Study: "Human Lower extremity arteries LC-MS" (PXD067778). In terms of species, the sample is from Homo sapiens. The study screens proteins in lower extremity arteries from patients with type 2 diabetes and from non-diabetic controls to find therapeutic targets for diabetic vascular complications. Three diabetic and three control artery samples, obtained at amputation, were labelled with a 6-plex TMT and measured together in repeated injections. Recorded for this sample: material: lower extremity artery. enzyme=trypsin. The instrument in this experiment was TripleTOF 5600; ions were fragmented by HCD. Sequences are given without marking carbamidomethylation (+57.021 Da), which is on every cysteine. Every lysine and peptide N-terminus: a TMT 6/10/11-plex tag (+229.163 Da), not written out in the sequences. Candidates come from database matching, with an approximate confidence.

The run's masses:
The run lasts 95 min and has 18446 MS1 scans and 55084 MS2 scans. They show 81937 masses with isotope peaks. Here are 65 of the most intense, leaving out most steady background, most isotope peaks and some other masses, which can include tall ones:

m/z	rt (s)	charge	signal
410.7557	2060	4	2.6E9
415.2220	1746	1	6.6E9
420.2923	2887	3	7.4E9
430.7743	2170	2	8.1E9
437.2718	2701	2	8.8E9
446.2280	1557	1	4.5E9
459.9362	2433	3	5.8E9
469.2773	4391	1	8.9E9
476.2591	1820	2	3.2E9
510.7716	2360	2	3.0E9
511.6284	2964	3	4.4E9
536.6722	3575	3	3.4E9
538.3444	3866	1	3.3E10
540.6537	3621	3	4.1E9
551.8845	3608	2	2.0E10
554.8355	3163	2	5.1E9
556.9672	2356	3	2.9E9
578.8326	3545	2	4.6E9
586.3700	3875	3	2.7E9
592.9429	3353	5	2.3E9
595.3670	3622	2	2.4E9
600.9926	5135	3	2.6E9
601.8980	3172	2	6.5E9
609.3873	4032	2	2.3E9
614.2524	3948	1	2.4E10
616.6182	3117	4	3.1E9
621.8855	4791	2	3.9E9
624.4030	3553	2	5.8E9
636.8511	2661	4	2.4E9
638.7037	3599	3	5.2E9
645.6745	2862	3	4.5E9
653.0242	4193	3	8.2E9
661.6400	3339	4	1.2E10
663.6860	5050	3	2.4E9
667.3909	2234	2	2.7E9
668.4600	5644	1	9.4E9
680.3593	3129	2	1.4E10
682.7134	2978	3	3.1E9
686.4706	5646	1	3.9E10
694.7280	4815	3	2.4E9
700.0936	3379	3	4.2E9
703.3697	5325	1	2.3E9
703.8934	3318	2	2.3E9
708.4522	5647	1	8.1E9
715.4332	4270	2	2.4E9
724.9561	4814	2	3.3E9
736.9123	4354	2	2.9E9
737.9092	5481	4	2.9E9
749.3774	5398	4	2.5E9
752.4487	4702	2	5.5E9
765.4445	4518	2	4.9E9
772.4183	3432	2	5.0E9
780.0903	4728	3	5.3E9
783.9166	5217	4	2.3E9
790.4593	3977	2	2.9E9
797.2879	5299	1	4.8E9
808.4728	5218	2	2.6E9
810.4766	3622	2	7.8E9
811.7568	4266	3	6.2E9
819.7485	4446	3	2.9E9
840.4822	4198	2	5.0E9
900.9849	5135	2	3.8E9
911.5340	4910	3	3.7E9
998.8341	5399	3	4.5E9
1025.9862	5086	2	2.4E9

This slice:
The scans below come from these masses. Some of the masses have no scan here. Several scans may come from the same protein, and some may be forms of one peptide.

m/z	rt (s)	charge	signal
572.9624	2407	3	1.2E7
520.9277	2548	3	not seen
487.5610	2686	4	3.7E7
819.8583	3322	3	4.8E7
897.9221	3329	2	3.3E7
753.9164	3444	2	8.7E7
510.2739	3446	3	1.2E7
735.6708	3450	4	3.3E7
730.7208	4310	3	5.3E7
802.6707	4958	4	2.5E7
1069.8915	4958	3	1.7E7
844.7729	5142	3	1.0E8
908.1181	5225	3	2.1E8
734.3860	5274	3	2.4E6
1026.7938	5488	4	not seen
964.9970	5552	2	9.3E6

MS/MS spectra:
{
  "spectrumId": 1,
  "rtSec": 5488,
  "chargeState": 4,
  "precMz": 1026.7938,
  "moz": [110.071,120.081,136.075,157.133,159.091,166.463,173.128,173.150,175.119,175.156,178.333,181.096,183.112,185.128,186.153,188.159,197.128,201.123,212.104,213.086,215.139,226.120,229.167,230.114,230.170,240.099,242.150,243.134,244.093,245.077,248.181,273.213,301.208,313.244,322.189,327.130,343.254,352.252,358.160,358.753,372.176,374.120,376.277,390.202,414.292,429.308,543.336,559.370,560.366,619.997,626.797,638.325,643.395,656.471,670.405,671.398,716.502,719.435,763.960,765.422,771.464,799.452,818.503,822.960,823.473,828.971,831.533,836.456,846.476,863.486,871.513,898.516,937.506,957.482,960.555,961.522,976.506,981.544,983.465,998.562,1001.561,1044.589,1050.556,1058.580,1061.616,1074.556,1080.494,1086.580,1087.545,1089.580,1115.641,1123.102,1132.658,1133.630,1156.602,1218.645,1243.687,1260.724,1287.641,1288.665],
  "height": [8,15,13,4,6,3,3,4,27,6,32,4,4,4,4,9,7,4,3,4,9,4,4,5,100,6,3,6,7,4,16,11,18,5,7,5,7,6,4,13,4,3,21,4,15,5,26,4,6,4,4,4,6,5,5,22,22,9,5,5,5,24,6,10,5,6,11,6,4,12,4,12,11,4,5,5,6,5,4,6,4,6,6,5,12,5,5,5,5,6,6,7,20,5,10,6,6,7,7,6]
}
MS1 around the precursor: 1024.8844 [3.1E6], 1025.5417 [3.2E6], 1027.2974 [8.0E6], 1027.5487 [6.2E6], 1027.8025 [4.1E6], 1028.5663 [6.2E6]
Explained peaks:
  175.119 y1
  716.502 y4
  358.753 y4 2+
  831.533 y5
  960.555 y6
  1061.616 y7
  1132.658 y8
  1260.724 y9
  301.208 b1
  414.292 b2
  543.336 b3
  671.398 b4
  799.452 b5
  898.516 b6
  1156.602 b8
  1287.641 b9
  822.960 b10 2+
  937.506 b12 2+
  1058.580 b14 2+
  1123.102 b15 2+
  1044.589 y7-NH3
  1115.641 y8-NH3
  1243.687 y9-NH3
  1050.556 y16-H2O 2+
  273.213 a1
  643.395 a4
  771.464 a5
  358.160 internal-VEE
  372.176 internal-LEE
  374.120 internal-EDE
  230.170 cleaved tag
Proposed sequence: ALEQQVEEMKTQLEELEDELQATEDAKLR
Estimated probability: 0.99

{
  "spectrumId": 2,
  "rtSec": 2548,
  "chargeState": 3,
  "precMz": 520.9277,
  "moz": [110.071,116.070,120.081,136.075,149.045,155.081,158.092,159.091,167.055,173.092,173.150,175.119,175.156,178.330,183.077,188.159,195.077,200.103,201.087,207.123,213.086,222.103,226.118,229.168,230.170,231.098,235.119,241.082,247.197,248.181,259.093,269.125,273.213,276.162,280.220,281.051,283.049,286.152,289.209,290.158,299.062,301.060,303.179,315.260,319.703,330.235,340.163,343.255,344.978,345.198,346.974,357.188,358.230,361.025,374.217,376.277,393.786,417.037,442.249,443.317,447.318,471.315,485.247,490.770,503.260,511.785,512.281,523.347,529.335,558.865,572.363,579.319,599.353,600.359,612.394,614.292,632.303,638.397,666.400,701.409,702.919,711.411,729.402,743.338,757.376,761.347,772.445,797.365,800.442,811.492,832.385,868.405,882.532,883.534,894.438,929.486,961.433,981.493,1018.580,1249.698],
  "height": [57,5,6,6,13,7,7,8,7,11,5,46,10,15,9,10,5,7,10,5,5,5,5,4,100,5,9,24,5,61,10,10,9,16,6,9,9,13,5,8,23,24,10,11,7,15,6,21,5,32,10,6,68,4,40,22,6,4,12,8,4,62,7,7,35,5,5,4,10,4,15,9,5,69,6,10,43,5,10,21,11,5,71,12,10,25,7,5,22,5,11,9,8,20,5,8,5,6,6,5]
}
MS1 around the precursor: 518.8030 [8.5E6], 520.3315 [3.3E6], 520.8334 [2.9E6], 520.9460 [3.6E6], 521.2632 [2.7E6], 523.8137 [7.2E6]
Explained peaks:
  175.119 y1
  303.179 y2
  374.217 y3
  503.260 y4
  632.303 y5
  761.347 y6
  832.385 y7
  961.433 y8
  358.230 b1
  471.315 b2
  600.359 b3
  729.402 b4
  800.442 b5
  929.486 b6
  158.092 y1-NH3
  286.152 y2-NH3
  357.188 y3-NH3
  485.247 y4-H2O
  614.292 y5-H2O
  743.338 y6-H2O
  330.235 a1
  443.317 a2
  572.363 a3
  701.409 a4
  772.445 a5
  173.092 internal-EA-CO
  183.077 internal-EA-H2O
  200.103 internal-AQ
  201.087 internal-EA
  231.098 internal-EE-CO
  241.082 internal-EE-H2O
  259.093 internal-EE
  230.170 cleaved tag
Proposed sequence: QLEEAEEEAQR
Estimated probability: 0.99

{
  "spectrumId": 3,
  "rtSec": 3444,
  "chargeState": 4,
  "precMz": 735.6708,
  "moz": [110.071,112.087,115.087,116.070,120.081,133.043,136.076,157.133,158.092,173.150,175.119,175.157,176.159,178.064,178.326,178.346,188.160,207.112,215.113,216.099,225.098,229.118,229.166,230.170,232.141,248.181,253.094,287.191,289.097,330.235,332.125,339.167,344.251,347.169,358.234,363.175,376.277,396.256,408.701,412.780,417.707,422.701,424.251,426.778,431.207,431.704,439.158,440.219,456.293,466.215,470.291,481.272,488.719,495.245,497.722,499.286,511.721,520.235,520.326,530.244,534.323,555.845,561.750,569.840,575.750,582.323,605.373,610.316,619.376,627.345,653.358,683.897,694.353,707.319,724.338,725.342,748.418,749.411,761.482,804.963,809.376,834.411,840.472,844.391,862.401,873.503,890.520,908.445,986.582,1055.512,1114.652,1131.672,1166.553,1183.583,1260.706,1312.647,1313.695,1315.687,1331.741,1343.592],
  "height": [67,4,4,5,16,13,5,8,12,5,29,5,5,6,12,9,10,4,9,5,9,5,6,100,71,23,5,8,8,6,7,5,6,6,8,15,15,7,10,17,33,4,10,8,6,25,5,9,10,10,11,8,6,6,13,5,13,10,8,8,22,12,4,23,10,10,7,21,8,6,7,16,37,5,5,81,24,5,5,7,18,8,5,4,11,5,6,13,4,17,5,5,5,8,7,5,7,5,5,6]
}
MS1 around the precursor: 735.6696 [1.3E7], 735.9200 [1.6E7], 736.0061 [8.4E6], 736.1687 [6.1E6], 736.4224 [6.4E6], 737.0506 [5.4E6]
Explained peaks:
  175.119 y1
  761.482 y4
  890.520 y5
  1131.672 y7
  1260.706 y8
  1331.741 y9
  358.234 b1
  426.778 b3 2+
  470.291 b4 2+
  534.323 b5 2+
  569.840 b6 2+
  619.376 b7 2+
  683.897 b8 2+
  748.418 b9 2+
  499.286 b9 3+
  804.963 b10 2+
  840.472 b11 2+
  158.092 y1-NH3
  873.503 y5-NH3
  986.582 y6-NH3
  1114.652 y7-NH3
  330.235 a1
  110.071 Imm-H
  112.087 Imm-R-NH3
  230.170 cleaved tag
Proposed sequence: QKHSQAVEELAEQLEQTKR
Estimated probability: 0.99

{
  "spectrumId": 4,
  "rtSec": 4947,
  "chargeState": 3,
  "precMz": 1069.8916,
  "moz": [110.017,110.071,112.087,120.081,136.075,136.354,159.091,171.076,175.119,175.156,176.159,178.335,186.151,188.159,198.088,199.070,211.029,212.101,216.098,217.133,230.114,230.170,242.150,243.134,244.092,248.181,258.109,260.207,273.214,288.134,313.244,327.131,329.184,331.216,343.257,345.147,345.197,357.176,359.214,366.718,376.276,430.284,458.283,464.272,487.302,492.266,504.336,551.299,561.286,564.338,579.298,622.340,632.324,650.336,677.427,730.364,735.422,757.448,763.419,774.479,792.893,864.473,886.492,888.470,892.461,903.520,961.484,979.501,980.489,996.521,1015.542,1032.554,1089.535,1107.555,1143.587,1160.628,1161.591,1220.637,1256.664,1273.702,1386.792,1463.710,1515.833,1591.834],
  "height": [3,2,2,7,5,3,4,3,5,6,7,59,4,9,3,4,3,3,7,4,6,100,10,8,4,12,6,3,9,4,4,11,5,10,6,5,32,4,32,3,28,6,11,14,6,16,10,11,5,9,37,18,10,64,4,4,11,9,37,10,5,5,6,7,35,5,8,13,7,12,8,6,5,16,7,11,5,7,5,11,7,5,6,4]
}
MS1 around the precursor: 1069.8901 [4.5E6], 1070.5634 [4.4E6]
Explained peaks:
  376.276 y1
  504.336 y2
  774.479 y4
  903.520 y5
  1160.628 y7
  1273.702 y8
  1386.792 y9
  1515.833 y10
  345.197 b1
  492.266 b2
  579.298 b3
  650.336 b4
  763.419 b5
  892.461 b6
  979.501 b7
  1107.555 b8
  1220.637 b9
  1463.710 b11
  757.448 y4-NH3
  886.492 y5-NH3
  1015.542 y6-NH3
  1143.587 y7-NH3
  561.286 b3-H2O
  632.324 b4-H2O
  961.484 b7-H2O
  1089.535 b8-H2O
  464.272 a2
  551.299 a3
  622.340 a4
  735.422 a5
  864.473 a6
  198.088 internal-SQ-H2O
  212.101 internal-TQ-H2O
  216.098 internal-SQ
  230.114 internal-TQ
  242.150 internal-QL
  243.134 internal-LE
  244.092 internal-QD
  258.109 internal-QE
  329.184 internal-SQL
  357.176 internal-LQD
  112.087 Imm-R-NH3
  120.081 Imm-F
  230.170 cleaved tag
Proposed sequence: DFSALESQLQDTQELLQEENRQK
Estimated probability: 0.99

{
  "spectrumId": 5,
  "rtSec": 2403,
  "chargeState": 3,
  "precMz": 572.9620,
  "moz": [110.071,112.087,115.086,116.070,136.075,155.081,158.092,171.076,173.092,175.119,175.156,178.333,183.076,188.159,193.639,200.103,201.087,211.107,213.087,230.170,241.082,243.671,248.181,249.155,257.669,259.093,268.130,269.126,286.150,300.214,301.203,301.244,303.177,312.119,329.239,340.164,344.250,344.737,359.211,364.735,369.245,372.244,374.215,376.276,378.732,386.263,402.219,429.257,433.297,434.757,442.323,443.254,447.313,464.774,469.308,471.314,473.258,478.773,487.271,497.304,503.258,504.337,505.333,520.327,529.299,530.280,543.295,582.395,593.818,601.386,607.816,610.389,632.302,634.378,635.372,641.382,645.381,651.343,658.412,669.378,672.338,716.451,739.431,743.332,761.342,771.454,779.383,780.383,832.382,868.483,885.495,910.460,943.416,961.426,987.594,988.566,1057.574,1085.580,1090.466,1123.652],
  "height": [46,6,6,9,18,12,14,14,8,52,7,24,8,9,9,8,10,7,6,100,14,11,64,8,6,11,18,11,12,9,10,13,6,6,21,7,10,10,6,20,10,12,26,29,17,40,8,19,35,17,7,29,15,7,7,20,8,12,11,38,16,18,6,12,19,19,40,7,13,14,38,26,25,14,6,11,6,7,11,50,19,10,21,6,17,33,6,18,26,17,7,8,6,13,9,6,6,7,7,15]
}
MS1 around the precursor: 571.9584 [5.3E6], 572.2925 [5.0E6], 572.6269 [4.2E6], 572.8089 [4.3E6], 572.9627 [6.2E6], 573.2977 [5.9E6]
Compared with scan 2, this peptide measures about 156.10 Da heavier. Shared peaks include scan 2's y1, y2, y3, y4, y5, y6, y7 and y8. Shifted by that mass: scan 2's b4 to 885.495 (b5 here), b6 to 1085.580 (b7 here).
Explained peaks:
  175.119 y1
  303.177 y2
  374.215 y3
  503.258 y4
  632.302 y5
  761.342 y6
  832.382 y7
  961.426 y8
  1090.466 y9
  193.639 b1 2+
  257.669 b2 2+
  378.732 b4 2+
  885.495 b5
  443.254 b5 2+
  478.773 b6 2+
  1085.580 b7
  543.295 b7 2+
  607.816 b8 2+
  672.338 b9 2+
  158.092 y1-NH3
  286.150 y2-NH3
  743.332 y6-H2O
  943.416 y8-H2O
  497.304 b2-NH3
  249.155 b2-NH3 2+
  610.389 b3-NH3
  739.431 b4-NH3
  868.483 b5-NH3
  112.087 Imm-R-NH3
  230.170 cleaved tag
Proposed sequence: RQLEEAEEEAQR
Estimated probability: 0.99

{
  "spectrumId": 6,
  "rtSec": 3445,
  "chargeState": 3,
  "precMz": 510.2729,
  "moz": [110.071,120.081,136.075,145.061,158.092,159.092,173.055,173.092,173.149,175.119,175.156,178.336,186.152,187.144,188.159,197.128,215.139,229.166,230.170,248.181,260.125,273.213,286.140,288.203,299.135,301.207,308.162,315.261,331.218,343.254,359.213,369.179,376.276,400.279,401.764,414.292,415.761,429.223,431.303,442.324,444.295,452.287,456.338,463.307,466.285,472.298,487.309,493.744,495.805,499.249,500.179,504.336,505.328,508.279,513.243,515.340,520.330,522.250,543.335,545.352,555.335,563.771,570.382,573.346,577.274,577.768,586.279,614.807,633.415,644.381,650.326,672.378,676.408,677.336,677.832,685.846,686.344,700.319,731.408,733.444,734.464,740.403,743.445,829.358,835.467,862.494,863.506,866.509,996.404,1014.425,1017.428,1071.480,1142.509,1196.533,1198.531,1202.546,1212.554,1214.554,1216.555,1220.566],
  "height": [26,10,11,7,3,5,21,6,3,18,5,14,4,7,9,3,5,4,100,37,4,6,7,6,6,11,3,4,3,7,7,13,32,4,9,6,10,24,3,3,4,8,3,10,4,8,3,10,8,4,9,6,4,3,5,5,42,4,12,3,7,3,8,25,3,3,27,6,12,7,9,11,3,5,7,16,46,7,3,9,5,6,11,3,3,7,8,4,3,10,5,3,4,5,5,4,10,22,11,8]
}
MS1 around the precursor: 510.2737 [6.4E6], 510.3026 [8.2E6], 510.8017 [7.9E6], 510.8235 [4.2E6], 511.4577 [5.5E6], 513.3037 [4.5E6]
Explained peaks:
  376.276 y1
  504.336 y2
  429.223 y5 2+
  493.744 y6 2+
  614.807 y8 2+
  301.207 b1
  414.292 b2
  543.335 b3
  672.378 b4
  487.309 y2-NH3
  273.213 a1
  515.340 a3
  644.381 a4
  230.170 cleaved tag
Proposed sequence: ALEEAMEQK with a sodium ion in place of a proton (+21.982 Da); the site is not settled
Estimated probability: 0.40

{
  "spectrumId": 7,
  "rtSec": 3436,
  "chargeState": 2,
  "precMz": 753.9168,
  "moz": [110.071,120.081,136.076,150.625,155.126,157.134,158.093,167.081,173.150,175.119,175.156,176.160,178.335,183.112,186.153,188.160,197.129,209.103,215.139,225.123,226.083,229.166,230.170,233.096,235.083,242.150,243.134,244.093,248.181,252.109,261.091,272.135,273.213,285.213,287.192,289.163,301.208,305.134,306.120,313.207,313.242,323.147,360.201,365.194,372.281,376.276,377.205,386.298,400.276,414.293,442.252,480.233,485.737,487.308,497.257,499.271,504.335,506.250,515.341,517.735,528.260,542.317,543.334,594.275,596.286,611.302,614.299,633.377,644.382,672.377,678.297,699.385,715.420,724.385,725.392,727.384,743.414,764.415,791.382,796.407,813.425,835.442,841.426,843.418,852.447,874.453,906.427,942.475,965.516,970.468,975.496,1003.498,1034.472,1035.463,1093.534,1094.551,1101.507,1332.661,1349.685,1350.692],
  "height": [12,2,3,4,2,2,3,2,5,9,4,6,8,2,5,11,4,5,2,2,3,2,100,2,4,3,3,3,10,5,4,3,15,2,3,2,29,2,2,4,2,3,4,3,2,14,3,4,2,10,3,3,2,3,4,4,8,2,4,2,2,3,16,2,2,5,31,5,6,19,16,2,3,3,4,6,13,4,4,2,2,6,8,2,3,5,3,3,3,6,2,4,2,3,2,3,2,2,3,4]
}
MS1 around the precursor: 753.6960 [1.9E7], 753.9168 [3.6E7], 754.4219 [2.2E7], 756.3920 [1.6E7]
Explained peaks:
  376.276 y1
  504.335 y2
  633.377 y3
  764.415 y4
  1093.534 y7
  301.208 b1
  414.293 b2
  543.334 b3
  672.377 b4
  743.414 b5
  874.453 b6
  1003.498 b7
  487.308 y2-NH3
  273.213 a1
  386.298 a2
  515.341 a3
  644.382 a4
  715.420 a5
  975.496 a7
  230.170 cleaved tag
Proposed sequence: ALEEAMEQK
Estimated probability: 0.99

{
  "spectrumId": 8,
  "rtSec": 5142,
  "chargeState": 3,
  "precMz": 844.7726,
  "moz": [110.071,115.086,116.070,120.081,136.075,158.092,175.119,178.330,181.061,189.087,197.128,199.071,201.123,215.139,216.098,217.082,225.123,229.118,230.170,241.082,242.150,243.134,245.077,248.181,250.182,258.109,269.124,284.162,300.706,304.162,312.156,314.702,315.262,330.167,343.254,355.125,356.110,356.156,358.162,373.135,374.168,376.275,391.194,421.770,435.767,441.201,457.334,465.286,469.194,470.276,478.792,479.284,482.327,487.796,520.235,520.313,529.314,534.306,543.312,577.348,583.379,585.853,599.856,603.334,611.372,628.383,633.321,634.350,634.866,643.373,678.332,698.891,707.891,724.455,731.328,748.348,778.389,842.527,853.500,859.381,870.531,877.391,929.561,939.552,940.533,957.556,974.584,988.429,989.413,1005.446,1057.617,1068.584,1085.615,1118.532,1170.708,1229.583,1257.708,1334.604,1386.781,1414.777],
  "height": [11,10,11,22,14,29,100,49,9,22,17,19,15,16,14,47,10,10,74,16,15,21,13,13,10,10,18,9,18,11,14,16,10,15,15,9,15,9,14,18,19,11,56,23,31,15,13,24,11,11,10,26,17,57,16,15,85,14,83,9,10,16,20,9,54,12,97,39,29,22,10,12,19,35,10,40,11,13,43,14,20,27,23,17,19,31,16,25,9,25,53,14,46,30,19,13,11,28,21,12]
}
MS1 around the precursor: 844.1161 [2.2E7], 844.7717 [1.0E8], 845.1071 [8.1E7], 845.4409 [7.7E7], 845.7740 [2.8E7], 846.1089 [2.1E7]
Explained peaks:
  175.119 y1
  304.162 y2
  391.194 y3
  520.235 y4
  633.321 y5
  748.348 y6
  877.391 y7
  1005.446 y8
  1118.532 y9
  1334.604 y11
  343.254 b1
  250.182 b2 2+
  314.702 b3 2+
  870.531 b5
  435.767 b5 2+
  957.556 b6
  479.284 b6 2+
  1085.615 b7
  543.312 b7 2+
  599.856 b8 2+
  643.373 b9 2+
  1414.777 b10
  707.891 b10 2+
  158.092 y1-NH3
  374.168 y3-NH3
  731.328 y6-NH3
  859.381 y7-H2O
  988.429 y8-NH3
  482.327 b2-NH3
  611.372 b3-NH3
  724.455 b4-NH3
  853.500 b5-NH3
  939.552 b6-H2O
  940.533 b6-NH3
  470.276 b6-H2O 2+
  1068.584 b7-NH3
  534.306 b7-H2O 2+
  698.891 b10-H2O 2+
  315.262 a1
  842.527 a5
  929.561 a6
  1057.617 a7
  1386.781 a10
  189.087 internal-ES-CO
  199.071 internal-ES-H2O
  201.123 internal-IS
  215.139 internal-EL-CO
  216.098 internal-SQ
  217.082 internal-ES
  225.123 internal-EL-H2O
  229.118 internal-DL
  242.150 internal-QI
  243.134 internal-EL
  245.077 internal-ED
  258.109 internal-QE
  312.156 internal-LES-H2O
  330.167 internal-LES
  355.125 internal-QED-H2O
  358.162 internal-EDL
  373.135 internal-QED
  230.170 cleaved tag
Proposed sequence: IRELESQISELQEDLESER
Estimated probability: 0.99

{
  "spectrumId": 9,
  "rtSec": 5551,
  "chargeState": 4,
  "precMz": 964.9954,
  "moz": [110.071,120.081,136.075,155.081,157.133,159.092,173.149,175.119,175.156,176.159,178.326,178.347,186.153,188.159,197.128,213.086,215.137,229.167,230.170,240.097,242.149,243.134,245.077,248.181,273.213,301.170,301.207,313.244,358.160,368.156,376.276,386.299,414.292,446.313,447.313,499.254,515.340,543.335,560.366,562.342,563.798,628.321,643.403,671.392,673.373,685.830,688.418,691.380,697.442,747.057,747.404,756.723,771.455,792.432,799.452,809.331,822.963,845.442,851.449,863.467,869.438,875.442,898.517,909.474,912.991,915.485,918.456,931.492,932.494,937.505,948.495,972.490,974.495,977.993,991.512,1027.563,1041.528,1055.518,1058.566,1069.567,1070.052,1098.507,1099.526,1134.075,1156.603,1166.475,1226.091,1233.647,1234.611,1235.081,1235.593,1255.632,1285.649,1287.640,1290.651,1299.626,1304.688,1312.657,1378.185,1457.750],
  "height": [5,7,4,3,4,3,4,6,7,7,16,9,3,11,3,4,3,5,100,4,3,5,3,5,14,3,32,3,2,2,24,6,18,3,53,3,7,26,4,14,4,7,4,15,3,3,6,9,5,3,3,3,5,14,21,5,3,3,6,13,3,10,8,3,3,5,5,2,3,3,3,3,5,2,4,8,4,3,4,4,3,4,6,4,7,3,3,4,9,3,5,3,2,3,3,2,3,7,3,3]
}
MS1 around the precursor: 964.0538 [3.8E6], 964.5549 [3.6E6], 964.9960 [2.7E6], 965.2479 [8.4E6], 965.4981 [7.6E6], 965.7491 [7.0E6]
Against scan 1, the neutral mass is about 247.19 Da lighter. Recurring here: scan 1's b3, b4, b5, b6, b8, b9, b10 2+ and b12 2+.
Explained peaks:
  376.276 y1
  447.313 y2
  562.342 y3
  691.380 y4
  792.432 y5
  863.467 y6
  991.512 y7
  1233.647 y9
  1285.649 y18 2+
  301.207 b1
  414.292 b2
  543.335 b3
  671.392 b4
  799.452 b5
  898.517 b6
  1027.563 b7
  1156.603 b8
  1287.640 b9
  822.963 b10 2+
  937.505 b12 2+
  1069.567 b14 2+
  1134.075 b15 2+
  1312.657 b18 2+
  673.373 y4-H2O
  845.442 y6-H2O
  974.495 y7-NH3
  1098.507 y17-NH3 2+
  273.213 a1
  386.299 a2
  515.340 a3
  771.455 a5
  215.137 internal-LE-CO
  242.149 internal-QL
  243.134 internal-LE
  245.077 internal-ED
  358.160 internal-VEE
  499.254 internal-LEQQ
  230.170 cleaved tag
Proposed sequence: ALEQQVEEMKTQLEELEDELQATEDAK, carrying a sodium ion in place of a proton (+21.982 Da) at an undetermined site
Estimated probability: 0.90

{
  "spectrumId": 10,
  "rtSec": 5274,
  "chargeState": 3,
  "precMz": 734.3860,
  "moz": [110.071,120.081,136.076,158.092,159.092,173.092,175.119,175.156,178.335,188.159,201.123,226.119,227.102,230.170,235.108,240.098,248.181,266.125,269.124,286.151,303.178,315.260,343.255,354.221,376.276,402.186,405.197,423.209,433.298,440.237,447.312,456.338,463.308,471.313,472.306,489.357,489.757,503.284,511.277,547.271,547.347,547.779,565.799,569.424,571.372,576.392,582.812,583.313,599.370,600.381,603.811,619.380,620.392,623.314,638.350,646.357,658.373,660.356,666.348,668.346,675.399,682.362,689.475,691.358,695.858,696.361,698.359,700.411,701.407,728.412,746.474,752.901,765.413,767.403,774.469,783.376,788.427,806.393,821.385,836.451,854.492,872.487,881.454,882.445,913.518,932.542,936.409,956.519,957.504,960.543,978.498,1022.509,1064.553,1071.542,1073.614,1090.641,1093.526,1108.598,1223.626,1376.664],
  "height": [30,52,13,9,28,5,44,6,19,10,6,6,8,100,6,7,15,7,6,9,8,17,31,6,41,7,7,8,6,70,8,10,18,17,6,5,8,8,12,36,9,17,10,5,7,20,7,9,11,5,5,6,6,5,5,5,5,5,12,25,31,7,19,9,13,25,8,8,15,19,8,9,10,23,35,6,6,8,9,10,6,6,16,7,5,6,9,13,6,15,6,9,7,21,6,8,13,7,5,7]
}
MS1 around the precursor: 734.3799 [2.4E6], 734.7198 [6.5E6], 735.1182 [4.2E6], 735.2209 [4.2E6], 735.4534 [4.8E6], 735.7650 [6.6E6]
Explained peaks:
  175.119 y1
  303.178 y2
  440.237 y3
  668.346 y5
  783.376 y6
  882.445 y7
  1108.598 y9
  1223.626 y10
  343.255 b1
  471.313 b2
  599.370 b3
  728.412 b4
  978.498 b6
  1093.526 b7
  158.092 y1-NH3
  286.151 y2-NH3
  423.209 y3-NH3
  489.757 y8-NH3 2+
  603.811 y10-NH3 2+
  315.260 a1
  571.372 a3
  110.071 Imm-H
  230.170 cleaved tag
Proposed sequence: LQQELDDLLVDLDHQR and a sodium ion in place of a proton (+21.982 Da), position not fixed by the fragments
Estimated probability: 0.90

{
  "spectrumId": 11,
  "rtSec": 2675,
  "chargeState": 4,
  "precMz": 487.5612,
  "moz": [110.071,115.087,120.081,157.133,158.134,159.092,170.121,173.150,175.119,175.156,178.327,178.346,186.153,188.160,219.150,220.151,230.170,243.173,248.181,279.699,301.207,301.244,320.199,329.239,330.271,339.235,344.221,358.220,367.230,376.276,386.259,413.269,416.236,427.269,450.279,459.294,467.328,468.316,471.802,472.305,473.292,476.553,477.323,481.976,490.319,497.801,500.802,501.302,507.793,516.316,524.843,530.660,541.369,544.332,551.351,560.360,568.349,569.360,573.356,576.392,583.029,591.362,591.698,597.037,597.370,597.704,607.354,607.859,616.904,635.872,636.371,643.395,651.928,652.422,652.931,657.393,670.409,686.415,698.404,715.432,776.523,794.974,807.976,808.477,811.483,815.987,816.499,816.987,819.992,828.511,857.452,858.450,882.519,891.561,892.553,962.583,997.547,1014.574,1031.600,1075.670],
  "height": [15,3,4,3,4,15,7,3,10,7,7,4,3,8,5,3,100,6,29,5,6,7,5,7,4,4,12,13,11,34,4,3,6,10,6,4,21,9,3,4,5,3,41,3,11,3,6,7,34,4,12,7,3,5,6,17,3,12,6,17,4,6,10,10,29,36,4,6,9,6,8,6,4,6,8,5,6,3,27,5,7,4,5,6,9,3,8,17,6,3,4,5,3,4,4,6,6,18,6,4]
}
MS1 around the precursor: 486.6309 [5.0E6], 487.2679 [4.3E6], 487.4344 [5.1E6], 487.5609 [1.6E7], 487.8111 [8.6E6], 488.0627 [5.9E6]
Explained peaks:
  376.276 y1
  477.323 y2
  576.392 y3
  467.328 y4 2+
  524.843 y5 2+
  560.360 y6 2+
  616.904 y7 2+
  329.239 b1
  243.173 b2 2+
  715.432 b4
  358.220 b4 2+
  828.511 b5
  450.279 b6 2+
  1014.574 b7
  507.793 b7 2+
  686.415 b8 2+
  551.351 y6-H2O 2+
  468.316 b2-NH3
  569.360 b3-NH3
  698.404 b4-NH3
  811.483 b5-NH3
  882.519 b6-NH3
  997.547 b7-NH3
  301.244 a1
  544.332 internal-ADK
  643.395 internal-ADKV
  230.170 cleaved tag
Proposed sequence: VRTELADKVTK
Estimated probability: 0.99

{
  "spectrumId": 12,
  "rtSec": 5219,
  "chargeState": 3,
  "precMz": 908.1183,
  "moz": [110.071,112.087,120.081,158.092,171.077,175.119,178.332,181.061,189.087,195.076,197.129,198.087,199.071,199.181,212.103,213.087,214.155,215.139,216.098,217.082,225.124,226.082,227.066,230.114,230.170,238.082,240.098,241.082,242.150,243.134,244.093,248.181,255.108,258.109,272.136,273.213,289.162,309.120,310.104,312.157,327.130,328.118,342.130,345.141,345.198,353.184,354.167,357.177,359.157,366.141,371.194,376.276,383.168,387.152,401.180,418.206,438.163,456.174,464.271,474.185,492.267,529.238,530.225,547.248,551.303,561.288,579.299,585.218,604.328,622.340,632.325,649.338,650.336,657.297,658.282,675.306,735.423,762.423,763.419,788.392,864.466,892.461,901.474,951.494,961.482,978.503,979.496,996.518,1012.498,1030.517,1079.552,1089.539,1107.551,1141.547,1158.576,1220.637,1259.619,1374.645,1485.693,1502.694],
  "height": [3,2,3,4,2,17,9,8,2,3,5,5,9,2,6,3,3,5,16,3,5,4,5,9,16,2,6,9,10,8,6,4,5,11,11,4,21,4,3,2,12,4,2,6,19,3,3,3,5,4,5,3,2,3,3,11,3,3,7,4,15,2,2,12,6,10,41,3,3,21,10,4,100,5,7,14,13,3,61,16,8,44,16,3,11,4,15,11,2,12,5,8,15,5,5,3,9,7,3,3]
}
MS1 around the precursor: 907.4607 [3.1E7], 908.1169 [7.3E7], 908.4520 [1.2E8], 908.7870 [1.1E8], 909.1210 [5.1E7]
Against scan 4, the neutral mass is about 485.32 Da lighter. The peaks in common include that scan's b2, b3, b4, b5, b6, b7, b8 and b9. Moved by the same mass: scan 4's y4 to 289.162 (y2 here), y5 to 418.206 (y3 here), y7 to 675.306 (y5 here), y8 to 788.392 (y6 here), y9 to 901.474 (y7 here).
Explained peaks:
  175.119 y1
  289.162 y2
  418.206 y3
  547.248 y4
  675.306 y5
  788.392 y6
  901.474 y7
  1030.517 y8
  1158.576 y9
  1259.619 y10
  1374.645 y11
  345.198 b1
  492.267 b2
  579.299 b3
  650.336 b4
  763.419 b5
  892.461 b6
  979.496 b7
  1107.551 b8
  1220.637 b9
  158.092 y1-NH3
  272.136 y2-NH3
  401.180 y3-NH3
  529.238 y4-H2O
  530.225 y4-NH3
  657.297 y5-H2O
  658.282 y5-NH3
  1012.498 y8-H2O
  1141.547 y9-NH3
  1485.693 y12-NH3
  561.288 b3-H2O
  632.325 b4-H2O
  961.482 b7-H2O
  1089.539 b8-H2O
  464.271 a2
  551.303 a3
  622.340 a4
  735.423 a5
  864.466 a6
  951.494 a7
  1079.552 a8
  189.087 internal-ES-CO
  198.087 internal-SQ-H2O
  199.071 internal-ES-H2O
  212.103 internal-TQ-H2O
  214.155 internal-QL-CO
  215.139 internal-LE-CO
  216.098 internal-SQ
  217.082 internal-ES
  225.124 internal-LE-H2O
  230.114 internal-TQ
  240.098 internal-QE-H2O
  242.150 internal-QL
  243.134 internal-LE
  244.093 internal-QD
  258.109 internal-QE
  327.130 internal-ESQ-H2O
  345.141 internal-ESQ
  353.184 internal-QEL-H2O
  357.177 internal-LQD
  359.157 internal-TQE
  371.194 internal-QEL
  387.152 internal-QEE
  474.185 internal-DTQE
  112.087 Imm-R-NH3
  120.081 Imm-F
  230.170 cleaved tag
Proposed sequence: DFSALESQLQDTQELLQEENR
Estimated probability: 0.99

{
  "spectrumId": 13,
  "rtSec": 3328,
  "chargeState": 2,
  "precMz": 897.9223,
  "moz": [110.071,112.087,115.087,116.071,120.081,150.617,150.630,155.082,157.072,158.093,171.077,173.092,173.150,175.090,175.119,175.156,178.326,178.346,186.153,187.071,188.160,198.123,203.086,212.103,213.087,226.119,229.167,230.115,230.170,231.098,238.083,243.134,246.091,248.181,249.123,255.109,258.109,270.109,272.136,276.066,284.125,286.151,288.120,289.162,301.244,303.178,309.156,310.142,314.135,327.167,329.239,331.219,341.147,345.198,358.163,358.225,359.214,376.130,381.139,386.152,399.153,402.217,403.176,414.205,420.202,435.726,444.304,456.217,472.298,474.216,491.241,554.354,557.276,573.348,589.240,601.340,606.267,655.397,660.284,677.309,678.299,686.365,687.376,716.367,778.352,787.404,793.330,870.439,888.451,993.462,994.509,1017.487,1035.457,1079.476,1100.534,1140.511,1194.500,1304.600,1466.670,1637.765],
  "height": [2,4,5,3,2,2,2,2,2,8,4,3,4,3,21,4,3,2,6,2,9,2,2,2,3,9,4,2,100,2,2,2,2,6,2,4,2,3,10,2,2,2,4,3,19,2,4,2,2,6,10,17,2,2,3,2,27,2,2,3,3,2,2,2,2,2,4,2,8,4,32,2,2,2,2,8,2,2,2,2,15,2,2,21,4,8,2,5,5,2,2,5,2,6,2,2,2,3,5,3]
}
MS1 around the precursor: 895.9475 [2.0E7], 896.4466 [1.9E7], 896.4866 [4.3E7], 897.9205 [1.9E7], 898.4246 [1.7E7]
Explained peaks:
  175.119 y1
  289.162 y2
  420.202 y3
  491.241 y4
  606.267 y5
  677.309 y6
  778.352 y7
  1079.476 y10
  1194.500 y11
  359.214 b1
  472.298 b2
  601.340 b3
  716.367 b4
  787.404 b5
  888.451 b6
  1017.487 b7
  1304.600 b10
  158.093 y1-NH3
  272.136 y2-NH3
  403.176 y3-NH3
  474.216 y4-NH3
  589.240 y5-NH3
  660.284 y6-NH3
  870.439 b6-H2O
  1100.534 b8-H2O
  331.219 a1
  444.304 a2
  573.348 a3
  258.109 internal-ADA
  270.109 internal-DAT-H2O
  288.120 internal-DAT
  358.163 internal-LED
  112.087 Imm-R-NH3
  230.170 cleaved tag
Proposed sequence: ELEDATETADAMNR
Estimated probability: 0.99

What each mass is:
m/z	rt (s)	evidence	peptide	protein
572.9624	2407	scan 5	RQLEEAEEEAQR	MYH9
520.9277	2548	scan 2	QLEEAEEEAQR	MYH9
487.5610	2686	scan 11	VRTELADKVTK	MYH9
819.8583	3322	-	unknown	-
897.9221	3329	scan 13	ELEDATETADAMNR	MYH9
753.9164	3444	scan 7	ALEEAMEQK	MYH9
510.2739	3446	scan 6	ALEEAMEQK and a sodium ion in place of a proton (+21.982 Da), position not fixed by the fragments (only a guess)	MYH9, if the peptide is right
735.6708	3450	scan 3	QKHSQAVEELAEQLEQTKR	MYH9
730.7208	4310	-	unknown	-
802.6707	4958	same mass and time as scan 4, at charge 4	DFSALESQLQDTQELLQEENRQK	MYH9
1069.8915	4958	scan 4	DFSALESQLQDTQELLQEENRQK	MYH9
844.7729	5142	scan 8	IRELESQISELQEDLESER	MYH9
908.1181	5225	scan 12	DFSALESQLQDTQELLQEENR	MYH9
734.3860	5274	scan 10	LQQELDDLLVDLDHQR with a sodium ion in place of a proton (+21.982 Da) (unlocalised)	MYH9
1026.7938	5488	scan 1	ALEQQVEEMKTQLEELEDELQATEDAKLR	MYH9
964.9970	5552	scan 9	ALEQQVEEMKTQLEELEDELQATEDAK and a sodium ion in place of a proton (+21.982 Da), position not fixed by the fragments	MYH9

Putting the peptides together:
- Scans 1, 2, 3, 4, 5, 7, 8, 9, 10, 11, 12 and 13: 12 peptides of Myosin-9 (MYH9, P35579). These scans cover residues 1106-1124, 1192-1210, 1267-1277, 1302-1324, 1418-1433, 1484-1492, 1529-1557, 1877-1888 and 1899-1912 of its 1960 residues. Scan 6 may belong here too.